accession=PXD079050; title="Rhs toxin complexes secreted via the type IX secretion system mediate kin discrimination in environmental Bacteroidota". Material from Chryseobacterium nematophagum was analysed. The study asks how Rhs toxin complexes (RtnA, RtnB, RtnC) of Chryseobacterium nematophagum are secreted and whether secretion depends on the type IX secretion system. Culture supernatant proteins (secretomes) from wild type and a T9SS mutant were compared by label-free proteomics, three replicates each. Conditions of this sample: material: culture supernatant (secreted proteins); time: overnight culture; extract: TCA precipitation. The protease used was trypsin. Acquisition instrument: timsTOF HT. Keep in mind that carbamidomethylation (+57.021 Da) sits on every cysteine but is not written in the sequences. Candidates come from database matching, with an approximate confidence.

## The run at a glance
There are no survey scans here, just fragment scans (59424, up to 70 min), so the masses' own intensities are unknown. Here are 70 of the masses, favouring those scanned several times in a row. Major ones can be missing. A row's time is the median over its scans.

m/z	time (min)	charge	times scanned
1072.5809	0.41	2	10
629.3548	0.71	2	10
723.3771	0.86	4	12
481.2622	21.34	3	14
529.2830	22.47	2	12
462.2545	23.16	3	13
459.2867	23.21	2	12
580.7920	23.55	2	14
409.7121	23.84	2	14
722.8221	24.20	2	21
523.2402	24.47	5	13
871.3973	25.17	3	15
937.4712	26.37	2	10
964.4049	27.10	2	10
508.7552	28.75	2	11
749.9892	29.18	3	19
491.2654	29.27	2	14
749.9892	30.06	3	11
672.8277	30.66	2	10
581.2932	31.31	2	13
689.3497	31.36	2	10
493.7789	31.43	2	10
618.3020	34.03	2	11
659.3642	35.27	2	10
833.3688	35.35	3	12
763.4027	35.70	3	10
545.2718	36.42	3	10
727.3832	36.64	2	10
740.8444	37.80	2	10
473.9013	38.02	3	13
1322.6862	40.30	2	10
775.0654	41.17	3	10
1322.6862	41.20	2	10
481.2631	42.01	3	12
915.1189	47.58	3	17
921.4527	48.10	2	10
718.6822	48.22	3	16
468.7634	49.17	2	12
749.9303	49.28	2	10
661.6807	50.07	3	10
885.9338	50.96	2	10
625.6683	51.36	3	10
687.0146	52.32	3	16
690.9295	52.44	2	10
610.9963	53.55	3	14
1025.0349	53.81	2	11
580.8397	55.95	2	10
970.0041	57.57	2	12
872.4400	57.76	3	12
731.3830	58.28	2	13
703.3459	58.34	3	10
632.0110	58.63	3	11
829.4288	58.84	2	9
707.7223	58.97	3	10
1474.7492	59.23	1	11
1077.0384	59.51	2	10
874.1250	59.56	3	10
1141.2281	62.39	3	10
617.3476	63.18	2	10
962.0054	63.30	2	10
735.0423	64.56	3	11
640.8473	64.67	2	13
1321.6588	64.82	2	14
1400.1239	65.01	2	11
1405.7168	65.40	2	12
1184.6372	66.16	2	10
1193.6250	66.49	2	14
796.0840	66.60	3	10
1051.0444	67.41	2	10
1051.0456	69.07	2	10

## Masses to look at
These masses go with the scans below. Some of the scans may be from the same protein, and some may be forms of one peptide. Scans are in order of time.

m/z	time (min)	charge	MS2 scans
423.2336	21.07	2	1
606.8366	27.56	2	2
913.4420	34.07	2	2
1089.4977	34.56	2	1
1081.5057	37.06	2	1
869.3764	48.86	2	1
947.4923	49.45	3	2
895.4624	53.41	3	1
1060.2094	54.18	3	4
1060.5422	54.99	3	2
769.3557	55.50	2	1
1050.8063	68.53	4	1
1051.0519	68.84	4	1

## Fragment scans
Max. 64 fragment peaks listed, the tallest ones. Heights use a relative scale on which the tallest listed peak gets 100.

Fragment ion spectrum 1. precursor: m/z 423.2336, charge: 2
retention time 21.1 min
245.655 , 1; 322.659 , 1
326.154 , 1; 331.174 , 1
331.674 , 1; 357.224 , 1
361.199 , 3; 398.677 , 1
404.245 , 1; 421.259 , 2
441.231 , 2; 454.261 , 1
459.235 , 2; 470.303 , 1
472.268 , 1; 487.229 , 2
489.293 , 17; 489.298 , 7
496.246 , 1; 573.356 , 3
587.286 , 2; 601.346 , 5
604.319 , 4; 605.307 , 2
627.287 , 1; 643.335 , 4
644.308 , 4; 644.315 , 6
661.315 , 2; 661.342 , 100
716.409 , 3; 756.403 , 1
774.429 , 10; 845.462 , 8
Rank 1: AIGDKWR (confident)
Marked peaks:
361.199 y2 +WR
489.293 y3 +K
604.319 y4 +D
661.342 y5 +G
331.174 y5 2+
774.429 y6 +I
472.268 y3-NH3
587.286 y4-NH3
643.335 y5-H2O
644.315 y5-NH3
322.659 y5-NH3 2+
845.462 p
487.229 internal GDKW

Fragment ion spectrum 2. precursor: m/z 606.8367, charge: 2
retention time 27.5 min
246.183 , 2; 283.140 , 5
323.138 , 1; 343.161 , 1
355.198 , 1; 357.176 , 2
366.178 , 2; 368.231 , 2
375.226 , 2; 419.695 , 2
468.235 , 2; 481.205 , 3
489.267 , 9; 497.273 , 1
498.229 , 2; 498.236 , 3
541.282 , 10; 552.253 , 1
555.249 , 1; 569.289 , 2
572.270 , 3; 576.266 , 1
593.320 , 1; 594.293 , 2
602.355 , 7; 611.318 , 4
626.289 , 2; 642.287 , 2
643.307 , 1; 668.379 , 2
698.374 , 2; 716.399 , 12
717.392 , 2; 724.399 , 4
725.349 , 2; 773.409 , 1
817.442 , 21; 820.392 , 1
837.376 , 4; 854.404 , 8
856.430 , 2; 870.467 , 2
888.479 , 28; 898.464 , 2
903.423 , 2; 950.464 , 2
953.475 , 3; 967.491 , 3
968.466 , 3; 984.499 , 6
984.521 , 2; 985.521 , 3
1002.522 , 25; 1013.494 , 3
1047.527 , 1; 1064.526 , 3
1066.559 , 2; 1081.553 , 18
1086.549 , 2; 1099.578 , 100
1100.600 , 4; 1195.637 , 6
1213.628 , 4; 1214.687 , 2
Rank 1: IPNATNINEVK (confident)
Marked peaks:
246.183 y2 +VK
375.226 y3 +E
489.267 y4 +N
602.355 y5 +I
716.399 y6 +N
817.442 y7 +T
888.479 y8 +A
1002.522 y9 +N
1099.578 y10 +P
497.273 b5
611.318 b6 +N
724.399 b7 +I
967.491 b9 +NE
1066.559 b10 +V
870.467 y8-H2O
984.521 y9-H2O
1081.553 y10-H2O
541.282 y10-H2O 2+
594.293 b6-NH3
950.464 b9-NH3
283.140 internal PNA
343.161 internal NEV
357.176 internal INE
498.236 internal PNATN

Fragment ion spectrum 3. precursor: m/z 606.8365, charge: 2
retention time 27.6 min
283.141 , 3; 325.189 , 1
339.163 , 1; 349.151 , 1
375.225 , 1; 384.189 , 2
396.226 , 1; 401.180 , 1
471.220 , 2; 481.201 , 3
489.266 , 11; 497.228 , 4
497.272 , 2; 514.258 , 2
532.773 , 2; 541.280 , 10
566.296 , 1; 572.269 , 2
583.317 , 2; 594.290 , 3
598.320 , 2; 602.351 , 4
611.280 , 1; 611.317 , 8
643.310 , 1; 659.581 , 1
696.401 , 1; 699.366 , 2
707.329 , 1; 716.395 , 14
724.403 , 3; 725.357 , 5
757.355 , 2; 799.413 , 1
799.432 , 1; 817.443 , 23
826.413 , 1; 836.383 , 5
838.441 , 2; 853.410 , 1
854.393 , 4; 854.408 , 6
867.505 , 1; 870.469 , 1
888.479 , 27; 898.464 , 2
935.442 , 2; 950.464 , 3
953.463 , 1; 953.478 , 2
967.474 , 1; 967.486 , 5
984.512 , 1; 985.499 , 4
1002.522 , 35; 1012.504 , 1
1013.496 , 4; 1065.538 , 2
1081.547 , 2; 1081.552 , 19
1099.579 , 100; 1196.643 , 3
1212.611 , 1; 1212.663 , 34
Same precursor as scan 2 and at about the same time. Shared peaks include that scan's y3, y4, y5, y6, y7, y8, y9 and y10.
Rank 1: IPNATNINEVK (confident)
Marked peaks:
375.225 y3 +EVK
489.266 y4 +N
602.351 y5 +I
716.395 y6 +N
817.443 y7 +T
888.479 y8 +A
1002.522 y9 +N
1099.579 y10 +P
325.189 b3 +IPN
396.226 b4 +A
497.272 b5 +T
611.317 b6 +N
724.403 b7 +I
838.441 b8 +N
967.486 b9 +E
699.366 y6-NH3
799.432 y7-H2O
870.469 y8-H2O
984.512 y9-H2O
985.499 y9-NH3
1081.552 y10-H2O
541.280 y10-H2O 2+
594.290 b6-NH3
950.464 b9-NH3
583.317 a6
696.401 a7
598.320 p-NH3 2+
1212.663 p
283.141 internal PNA
384.189 internal PNAT
401.180 internal NATN
471.220 internal NINE

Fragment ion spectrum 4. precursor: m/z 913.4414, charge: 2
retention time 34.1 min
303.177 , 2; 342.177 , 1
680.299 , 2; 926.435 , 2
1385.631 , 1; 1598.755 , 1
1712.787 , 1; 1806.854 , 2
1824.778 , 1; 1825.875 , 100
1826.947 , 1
Rank 1: LNNVDESKFVFDDQR (fairly confident)
Marked peaks:
303.177 y2 +QR
680.299 y5 +FDD
926.435 y7 +FV
1385.631 y11
1598.755 y13 +NV
1712.787 y14 +N
342.177 b3 +LNN
1825.875 p

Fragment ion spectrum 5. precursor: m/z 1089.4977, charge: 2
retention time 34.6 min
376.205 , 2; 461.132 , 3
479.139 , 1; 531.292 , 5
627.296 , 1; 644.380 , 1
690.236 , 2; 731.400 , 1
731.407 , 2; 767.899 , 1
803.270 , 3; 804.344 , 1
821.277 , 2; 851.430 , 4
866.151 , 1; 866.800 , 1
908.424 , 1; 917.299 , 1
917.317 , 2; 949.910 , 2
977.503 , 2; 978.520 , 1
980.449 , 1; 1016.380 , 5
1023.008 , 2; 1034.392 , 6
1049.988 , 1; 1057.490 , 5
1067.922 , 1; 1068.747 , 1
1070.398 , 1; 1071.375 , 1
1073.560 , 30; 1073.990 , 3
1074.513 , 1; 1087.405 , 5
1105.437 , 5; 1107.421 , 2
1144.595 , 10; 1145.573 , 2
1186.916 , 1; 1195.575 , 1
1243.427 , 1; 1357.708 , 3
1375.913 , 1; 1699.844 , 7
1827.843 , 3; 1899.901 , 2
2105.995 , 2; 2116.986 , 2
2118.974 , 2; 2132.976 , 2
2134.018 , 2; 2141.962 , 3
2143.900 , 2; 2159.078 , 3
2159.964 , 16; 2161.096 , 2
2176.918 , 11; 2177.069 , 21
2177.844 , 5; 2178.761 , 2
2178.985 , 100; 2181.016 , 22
Rank 1: EM[+15.9949]SDPNMNVAPGSTSLGVEAR (fairly confident)
Marked peaks:
531.292 y5
644.380 y6 +L
731.407 y7 +S
1073.560 y11
1144.595 y12 +A
1357.708 y14 +NV
1699.844 y17 +PNM
479.139 b4
690.236 b6 +PN
821.277 b7 +M
1034.392 b9 +NV
1105.437 b10 +A
461.132 b4-H2O
803.270 b7-H2O
917.317 b8-H2O
1016.380 b9-H2O
1087.405 b10-H2O
1057.490 p-CH4SO 2+
627.296 internal PNMNVA

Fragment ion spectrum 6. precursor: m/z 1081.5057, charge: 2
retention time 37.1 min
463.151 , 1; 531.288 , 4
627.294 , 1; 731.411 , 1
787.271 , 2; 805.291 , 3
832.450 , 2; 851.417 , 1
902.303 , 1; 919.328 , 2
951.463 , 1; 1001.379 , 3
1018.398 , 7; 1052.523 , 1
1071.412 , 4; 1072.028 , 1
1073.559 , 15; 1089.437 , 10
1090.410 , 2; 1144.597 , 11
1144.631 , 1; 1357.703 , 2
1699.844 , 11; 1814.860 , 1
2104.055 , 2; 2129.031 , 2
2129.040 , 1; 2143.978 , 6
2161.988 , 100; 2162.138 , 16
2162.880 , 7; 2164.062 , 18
Compared with scan 5, the neutral mass is about 15.98 Da lighter. Shared peaks include that scan's y5, y7, y11, y12, y14 and y17. Shifted by that mass: that scan's b4 to 463.151, b7 to 805.291, b9 to 1018.398, b10 to 1089.437.
Rank 1: EMSDPNMNVAPGSTSLGVEAR (confident)
Marked peaks:
531.288 y5
731.411 y7 +SL
832.450 y8 +T
1073.559 y11 +PGS
1144.597 y12 +A
1357.703 y14 +NV
1699.844 y17 +PNM
1814.860 y18 +D
951.463 y19 2+ +S
463.151 b4
805.291 b7 +PNM
919.328 b8 +N
1018.398 b9 +V
1089.437 b10 +A
787.271 b7-H2O
902.303 b8-NH3
1001.379 b9-NH3
1071.412 b10-H2O
2161.988 p
627.294 internal PNMNVA

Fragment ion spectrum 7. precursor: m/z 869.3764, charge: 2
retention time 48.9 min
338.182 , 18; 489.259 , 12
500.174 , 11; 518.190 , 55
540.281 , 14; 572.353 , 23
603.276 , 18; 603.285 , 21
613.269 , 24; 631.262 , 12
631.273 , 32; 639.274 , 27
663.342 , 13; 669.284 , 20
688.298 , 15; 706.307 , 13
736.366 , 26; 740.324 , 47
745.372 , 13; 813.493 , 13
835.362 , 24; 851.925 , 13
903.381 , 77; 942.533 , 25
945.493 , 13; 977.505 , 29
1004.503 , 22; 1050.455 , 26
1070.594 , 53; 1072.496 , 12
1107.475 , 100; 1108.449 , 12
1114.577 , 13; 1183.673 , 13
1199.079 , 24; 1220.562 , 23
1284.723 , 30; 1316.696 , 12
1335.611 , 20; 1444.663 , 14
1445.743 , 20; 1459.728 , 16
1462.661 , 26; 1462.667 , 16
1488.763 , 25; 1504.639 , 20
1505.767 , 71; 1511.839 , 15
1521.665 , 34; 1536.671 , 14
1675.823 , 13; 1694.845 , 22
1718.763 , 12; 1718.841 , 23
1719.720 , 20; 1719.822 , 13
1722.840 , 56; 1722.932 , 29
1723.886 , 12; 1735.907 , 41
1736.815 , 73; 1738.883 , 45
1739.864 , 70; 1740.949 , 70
Rank 1: TDWDLGFYTGEDYR (confident)
Marked peaks:
338.182 y2 +YR
639.274 y5 +GED
740.324 y6 +T
903.381 y7 +Y
1050.455 y8 +F
1107.475 y9 +G
1220.562 y10 +L
1521.665 y12 +WD
518.190 b4
631.273 b5 +L
688.298 b6 +G
835.362 b7 +F
1504.639 y12-NH3
500.174 b4-H2O
613.269 b5-H2O
603.276 a5

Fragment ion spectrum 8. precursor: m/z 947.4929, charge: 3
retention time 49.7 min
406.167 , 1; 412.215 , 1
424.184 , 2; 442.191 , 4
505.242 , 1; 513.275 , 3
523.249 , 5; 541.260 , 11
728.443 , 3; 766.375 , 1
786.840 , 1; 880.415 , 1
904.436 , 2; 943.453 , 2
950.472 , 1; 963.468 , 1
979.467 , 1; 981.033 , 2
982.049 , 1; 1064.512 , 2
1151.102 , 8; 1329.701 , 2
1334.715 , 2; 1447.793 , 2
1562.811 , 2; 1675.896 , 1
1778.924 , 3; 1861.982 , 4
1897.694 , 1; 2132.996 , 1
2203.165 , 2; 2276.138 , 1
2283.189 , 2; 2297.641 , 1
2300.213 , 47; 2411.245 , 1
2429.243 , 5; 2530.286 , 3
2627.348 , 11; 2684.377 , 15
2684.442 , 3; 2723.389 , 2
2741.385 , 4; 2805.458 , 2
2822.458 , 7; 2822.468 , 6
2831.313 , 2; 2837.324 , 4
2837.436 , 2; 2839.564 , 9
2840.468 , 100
Rank 1: VGGPTEPNQVWIDLSDFEKPTINKR (confident)
Marked peaks:
728.443 y6
1334.715 y11
1447.793 y12 +L
1562.811 y13 +D
1675.896 y14 +I
1861.982 y15 +W
981.033 y16 2+ +V
2203.165 y18 +NQ
2300.213 y19 +P
2429.243 y20 +E
2530.286 y21 +T
2627.348 y22 +P
2684.377 y23 +G
2741.385 y24 +G
412.215 b5
541.260 b6 +E
880.415 b9 +PNQ
979.467 b10 +V
2283.189 y19-NH3
2411.245 y20-H2O
2723.389 y24-H2O
523.249 b6-H2O
2840.468 p
442.191 internal TEPN

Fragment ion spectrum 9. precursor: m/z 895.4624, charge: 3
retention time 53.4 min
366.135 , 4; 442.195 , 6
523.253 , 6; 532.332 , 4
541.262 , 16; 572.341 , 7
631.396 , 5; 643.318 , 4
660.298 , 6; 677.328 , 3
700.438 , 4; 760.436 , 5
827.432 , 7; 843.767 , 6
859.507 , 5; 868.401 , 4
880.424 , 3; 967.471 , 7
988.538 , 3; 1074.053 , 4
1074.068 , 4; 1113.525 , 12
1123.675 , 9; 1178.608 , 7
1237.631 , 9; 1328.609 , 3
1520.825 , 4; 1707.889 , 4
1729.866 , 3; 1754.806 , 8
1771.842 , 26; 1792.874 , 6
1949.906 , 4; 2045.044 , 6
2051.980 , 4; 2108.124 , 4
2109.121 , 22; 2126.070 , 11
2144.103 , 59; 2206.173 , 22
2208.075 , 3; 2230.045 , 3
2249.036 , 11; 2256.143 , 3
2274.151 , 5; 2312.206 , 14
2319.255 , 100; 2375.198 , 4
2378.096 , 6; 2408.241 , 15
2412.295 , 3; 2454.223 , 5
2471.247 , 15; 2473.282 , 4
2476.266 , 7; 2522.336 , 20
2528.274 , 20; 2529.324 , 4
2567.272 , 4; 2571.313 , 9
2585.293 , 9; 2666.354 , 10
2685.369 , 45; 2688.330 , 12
Compared with scan 8, the neutral mass is about 156.09 Da lighter. Recurring here: scan 8's b6 and b9. Shifted by that mass: that scan's y6 to 572.341 (y5 here), y11 to 1178.608 (y10 here), y19 to 2144.103 (y18 here), y22 to 2471.247 (y21 here), y23 to 2528.274 (y22 here).
Rank 1: VGGPTEPNQVWIDLSDFEKPTINK (fairly confident)
Marked peaks:
572.341 y5
700.438 y6 +K
1178.608 y10
2144.103 y18
2471.247 y21 +PTE
2528.274 y22 +G
2585.293 y23 +G
541.262 b6
880.424 b9 +PNQ
2454.223 y21-NH3
2567.272 y23-H2O
523.253 b6-H2O
442.195 internal TEPN

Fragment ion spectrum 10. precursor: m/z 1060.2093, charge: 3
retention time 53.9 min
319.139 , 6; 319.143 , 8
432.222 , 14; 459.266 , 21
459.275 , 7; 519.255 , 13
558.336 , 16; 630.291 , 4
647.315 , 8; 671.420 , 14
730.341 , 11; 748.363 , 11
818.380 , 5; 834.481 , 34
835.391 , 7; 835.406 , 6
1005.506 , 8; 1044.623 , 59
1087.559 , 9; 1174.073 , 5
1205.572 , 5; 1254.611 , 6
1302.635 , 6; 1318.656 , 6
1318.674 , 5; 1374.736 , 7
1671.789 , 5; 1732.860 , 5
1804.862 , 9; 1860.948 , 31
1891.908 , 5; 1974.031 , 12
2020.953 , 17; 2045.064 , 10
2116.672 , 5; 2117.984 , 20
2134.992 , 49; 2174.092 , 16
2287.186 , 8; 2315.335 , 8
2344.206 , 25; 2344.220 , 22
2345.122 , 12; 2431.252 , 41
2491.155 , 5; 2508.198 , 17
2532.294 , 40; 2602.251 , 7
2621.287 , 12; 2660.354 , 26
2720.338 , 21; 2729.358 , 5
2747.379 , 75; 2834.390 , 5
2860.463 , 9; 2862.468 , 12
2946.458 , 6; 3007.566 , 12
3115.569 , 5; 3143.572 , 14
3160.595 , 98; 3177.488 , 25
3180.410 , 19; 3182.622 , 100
Rank 1: GNFLSQTSGIEAIKENDSENPIYLVNLGR (confident)
Marked peaks:
459.266 y4
558.336 y5 +V
671.420 y6 +L
834.481 y7 +Y
1044.623 y9 +PI
1374.736 y12 +SEN
1732.860 y15 +END
1860.948 y16 +K
1974.031 y17 +I
2045.064 y18 +A
2174.092 y19 +E
1087.559 y19 2+
2287.186 y20 +I
2344.220 y21 +G
2431.252 y22 +S
2532.294 y23 +T
2660.354 y24 +Q
2747.379 y25 +S
2860.463 y26 +L
3007.566 y27 +F
319.139 b3 +GNF
432.222 b4 +L
519.255 b5 +S
647.315 b6 +Q
748.363 b7 +T
835.391 b8 +S
1005.506 b10 +GI
1205.572 b12 +EA
1318.656 b13 +I
1804.862 b17
1891.908 b18 +S
2020.953 b19 +E
2134.992 b20 +N
2345.122 b22 +PI
2508.198 b23 +Y
1254.611 b23 2+
2621.287 b24 +L
2720.338 b25 +V
2834.390 b26 +N
2729.358 y25-H2O
630.291 b6-NH3
730.341 b7-H2O
818.380 b8-NH3
2117.984 b20-NH3
2491.155 b23-NH3
1302.635 b24-NH3 2+

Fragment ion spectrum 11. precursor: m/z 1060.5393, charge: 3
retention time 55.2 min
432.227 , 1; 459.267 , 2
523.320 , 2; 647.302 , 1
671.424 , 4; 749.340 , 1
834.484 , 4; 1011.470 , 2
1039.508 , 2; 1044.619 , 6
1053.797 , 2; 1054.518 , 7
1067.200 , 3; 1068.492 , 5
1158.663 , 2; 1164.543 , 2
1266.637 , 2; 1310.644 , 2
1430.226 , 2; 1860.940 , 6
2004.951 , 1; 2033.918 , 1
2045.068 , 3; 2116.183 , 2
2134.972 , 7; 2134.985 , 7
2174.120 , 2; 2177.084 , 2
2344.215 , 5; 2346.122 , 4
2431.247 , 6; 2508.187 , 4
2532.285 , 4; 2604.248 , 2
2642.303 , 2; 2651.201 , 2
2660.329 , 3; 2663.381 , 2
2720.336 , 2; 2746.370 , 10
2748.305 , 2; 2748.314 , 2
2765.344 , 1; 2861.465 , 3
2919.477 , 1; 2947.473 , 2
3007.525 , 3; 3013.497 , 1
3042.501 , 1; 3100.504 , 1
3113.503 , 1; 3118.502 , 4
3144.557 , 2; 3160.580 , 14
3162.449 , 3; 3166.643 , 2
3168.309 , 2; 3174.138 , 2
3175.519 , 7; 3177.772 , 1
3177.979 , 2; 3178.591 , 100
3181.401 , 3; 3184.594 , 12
Against scan 10, the neutral mass is about 0.99 Da heavier. Recurring here: scan 10's y7, y9, y16, y18, y19, y21, y22 and y23. Moved by the same mass: that scan's b7 to 749.340, b22 to 2346.122, y26 to 2861.465.
Rank 1: GNFLSQ[+0.9840]TSGIEAIKENDSENPIYLVNLGR (leaning); alternatively GNFLSQTSGIEAIKENDSENPIYLVNLGR via the M+1 peak (doubtful); alternatively GN[+0.9840]FLSQTSGIEAIKENDSENPIYLVNLGR (doubtful)
Marked peaks (first sequence):
459.267 y4
671.424 y6 +LV
834.484 y7 +Y
1044.619 y9 +PI
1158.663 y10 +N
1860.940 y16
2045.068 y18 +AI
2174.120 y19 +E
2344.215 y21 +GI
2431.247 y22 +S
2532.285 y23 +T
1266.637 y23 2+
2861.465 y26 +LSQ[+0.9840]
432.227 b4
749.340 b7 +SQ[+0.9840]T
1011.470 b19 2+
1068.492 b20 2+ +N
2346.122 b22 +PI
1164.543 b22-H2O 2+
2604.248 b24-H2O
1054.518 p-H2O 3+

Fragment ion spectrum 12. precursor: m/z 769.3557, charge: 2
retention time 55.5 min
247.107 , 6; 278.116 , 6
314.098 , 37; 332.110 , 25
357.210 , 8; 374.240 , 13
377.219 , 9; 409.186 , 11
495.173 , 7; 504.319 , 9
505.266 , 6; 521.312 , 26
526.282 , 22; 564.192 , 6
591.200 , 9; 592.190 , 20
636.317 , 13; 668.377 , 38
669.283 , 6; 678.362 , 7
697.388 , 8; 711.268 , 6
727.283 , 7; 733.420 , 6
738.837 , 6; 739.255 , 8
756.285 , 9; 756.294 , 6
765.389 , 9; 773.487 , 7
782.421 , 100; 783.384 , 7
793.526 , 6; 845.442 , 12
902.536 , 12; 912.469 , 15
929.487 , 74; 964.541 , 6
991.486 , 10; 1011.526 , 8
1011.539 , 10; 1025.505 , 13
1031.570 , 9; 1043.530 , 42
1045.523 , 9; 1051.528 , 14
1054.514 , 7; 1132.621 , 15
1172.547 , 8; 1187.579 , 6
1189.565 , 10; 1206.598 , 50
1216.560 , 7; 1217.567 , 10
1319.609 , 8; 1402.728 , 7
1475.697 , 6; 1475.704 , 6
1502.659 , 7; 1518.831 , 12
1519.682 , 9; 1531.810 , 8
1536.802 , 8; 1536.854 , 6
Rank 1: DSEYNFNFFNLK (confident)
Marked peaks:
374.240 y3 +NLK
521.312 y4 +F
668.377 y5 +F
782.421 y6 +N
929.487 y7 +F
1043.530 y8 +N
1206.598 y9 +Y
332.110 b3 +DSE
495.173 b4 +Y
756.285 b6 +NF
357.210 y3-NH3
765.389 y6-NH3
912.469 y7-NH3
1189.565 y9-NH3
314.098 b3-H2O
591.200 b5-H2O
592.190 b5-NH3
739.255 b6-NH3
278.116 internal YN
409.186 internal FNF

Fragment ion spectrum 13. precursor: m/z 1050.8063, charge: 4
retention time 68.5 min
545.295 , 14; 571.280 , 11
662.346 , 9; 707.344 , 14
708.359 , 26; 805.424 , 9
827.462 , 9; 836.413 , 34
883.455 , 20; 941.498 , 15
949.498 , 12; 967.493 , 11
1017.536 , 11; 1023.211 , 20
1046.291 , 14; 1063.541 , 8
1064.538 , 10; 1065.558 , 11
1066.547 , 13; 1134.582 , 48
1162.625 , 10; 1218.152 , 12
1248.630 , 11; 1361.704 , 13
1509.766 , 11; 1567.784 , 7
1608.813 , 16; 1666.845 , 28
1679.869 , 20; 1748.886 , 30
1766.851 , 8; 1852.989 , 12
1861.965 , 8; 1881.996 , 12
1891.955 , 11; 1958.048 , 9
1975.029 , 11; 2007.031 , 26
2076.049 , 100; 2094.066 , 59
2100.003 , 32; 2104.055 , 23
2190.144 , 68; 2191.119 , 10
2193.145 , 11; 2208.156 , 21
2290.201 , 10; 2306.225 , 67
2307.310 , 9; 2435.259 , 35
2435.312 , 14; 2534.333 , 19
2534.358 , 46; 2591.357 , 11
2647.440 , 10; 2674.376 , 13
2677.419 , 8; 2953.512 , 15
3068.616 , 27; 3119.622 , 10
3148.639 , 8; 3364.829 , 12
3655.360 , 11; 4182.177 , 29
Rank 1: IPNATNINEVKEADVASLQSIVQVGTFNIANLQYVDSPK (confident)
Marked peaks:
545.295 y5
708.359 y6 +Y
836.413 y7 +Q
949.498 y8 +L
1063.541 y9 +N
1134.582 y10 +A
1361.704 y12 +NI
805.424 y14 2+ +TF
1666.845 y15 +G
883.455 y16 2+ +V
2193.145 y20
967.493 b9
1066.547 b10 +V
662.346 b12 2+ +KE
1509.766 b14 +AD
1608.813 b15 +V
1679.869 b16 +A
2208.156 b21
2435.259 b23 +VQ
1218.152 b23 2+
2534.358 b24 +V
2591.357 b25 +G
2953.512 b28 +TFN
3364.829 b32
1975.029 y18-H2O
1748.886 b17-H2O
1861.965 b18-H2O
2190.144 b21-H2O
2191.119 b21-NH3
2290.201 b22-NH3
2674.376 b26-H2O
3119.622 b30-H2O
1046.291 p-H2O 4+
1064.538 y9 isotope

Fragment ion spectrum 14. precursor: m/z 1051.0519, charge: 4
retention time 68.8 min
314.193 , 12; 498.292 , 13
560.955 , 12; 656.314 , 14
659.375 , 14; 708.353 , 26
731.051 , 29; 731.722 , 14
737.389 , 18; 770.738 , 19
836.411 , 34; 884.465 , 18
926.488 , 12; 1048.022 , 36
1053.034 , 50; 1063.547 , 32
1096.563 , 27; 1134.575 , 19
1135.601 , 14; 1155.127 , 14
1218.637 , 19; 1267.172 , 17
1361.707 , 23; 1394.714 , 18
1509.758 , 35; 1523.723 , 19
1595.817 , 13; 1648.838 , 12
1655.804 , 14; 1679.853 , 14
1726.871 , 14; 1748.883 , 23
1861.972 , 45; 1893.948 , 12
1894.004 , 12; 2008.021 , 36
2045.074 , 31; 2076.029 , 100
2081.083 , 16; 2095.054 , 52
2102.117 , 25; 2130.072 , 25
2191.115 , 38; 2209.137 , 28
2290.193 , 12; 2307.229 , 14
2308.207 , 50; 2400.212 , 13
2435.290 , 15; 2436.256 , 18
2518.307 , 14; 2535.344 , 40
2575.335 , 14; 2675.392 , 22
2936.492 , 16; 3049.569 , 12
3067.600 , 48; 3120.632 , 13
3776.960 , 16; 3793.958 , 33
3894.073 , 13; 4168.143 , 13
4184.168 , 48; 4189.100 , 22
Rank 1: IPNATNINEVKEADVASLQ[+0.9840]SIVQVGTFNIANLQYVDSPK (tentative); alternatively IPNATNINEVKEADVASLQSIVQVGTFNIANLQYVDSPK via the M+1 peak (doubtful); alternatively IPNATNINEVKEADVASLQSIVQ[+0.9840]VGTFNIANLQYVDSPK (doubtful)
Marked peaks (first sequence):
708.353 y6
836.411 y7 +Q
1063.547 y9 +NL
1134.575 y10 +A
1361.707 y12 +NI
1893.948 y17
2435.290 y22
1394.714 b13
1509.758 b14 +D
1679.853 b16 +VA
2209.137 b21
2308.207 b22 +V
2436.256 b23 +Q
1218.637 b23 2+
2535.344 b24 +V
3067.600 b29
1648.838 y15-H2O
1748.883 b17-H2O
1861.972 b18-H2O
2191.115 b21-H2O
1096.563 b21-NH3 2+
2290.193 b22-H2O
2518.307 b24-NH3
2575.335 b25-NH3
2675.392 b26-H2O
2936.492 b28-H2O
3049.569 b29-H2O
3120.632 b30-H2O

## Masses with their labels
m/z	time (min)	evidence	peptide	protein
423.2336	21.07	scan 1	AIGDKWR	HmuY protein (A0A3M7L735)
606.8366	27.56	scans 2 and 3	IPNATNINEVK	HmuY protein (A0A3M7L735)
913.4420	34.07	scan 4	LNNVDESKFVFDDQR	HmuY protein (A0A3M7L735)
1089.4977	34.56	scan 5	EM[+15.9949]SDPNMNVAPGSTSLGVEAR	HmuY protein (A0A3M7L735)
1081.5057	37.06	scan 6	EMSDPNMNVAPGSTSLGVEAR	HmuY protein (A0A3M7L735)
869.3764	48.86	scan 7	TDWDLGFYTGEDYR	HmuY protein (A0A3M7L735)
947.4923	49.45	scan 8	VGGPTEPNQVWIDLSDFEKPTINKR	HmuY protein (A0A3M7L735)
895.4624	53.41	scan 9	VGGPTEPNQVWIDLSDFEKPTINK	HmuY protein (A0A3M7L735)
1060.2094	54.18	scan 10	GNFLSQTSGIEAIKENDSENPIYLVNLGR	HmuY protein (A0A3M7L735)
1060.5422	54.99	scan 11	GNFLSQ[+0.9840]TSGIEAIKENDSENPIYLVNLGR (modification uncertain)	HmuY protein (A0A3M7L735)
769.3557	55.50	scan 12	DSEYNFNFFNLK	HmuY protein (A0A3M7L735)
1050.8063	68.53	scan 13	IPNATNINEVKEADVASLQSIVQVGTFNIANLQYVDSPK	HmuY protein (A0A3M7L735)
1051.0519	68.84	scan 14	IPNATNINEVKEADVASLQ[+0.9840]SIVQVGTFNIANLQYVDSPK (only a guess)	HmuY protein (A0A3M7L735), if the peptide is right

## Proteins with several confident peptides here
- Scans 1, 2, 3, 4, 5, 6, 7, 8, 9, 10, 11, 12 and 13: 10 peptides of HmuY protein (D1632_13140, A0A3M7L735). These scans cover residues 41-79, 93-181, 215-226 and 296-317 of its 370 residues. Scan 14 may belong here too.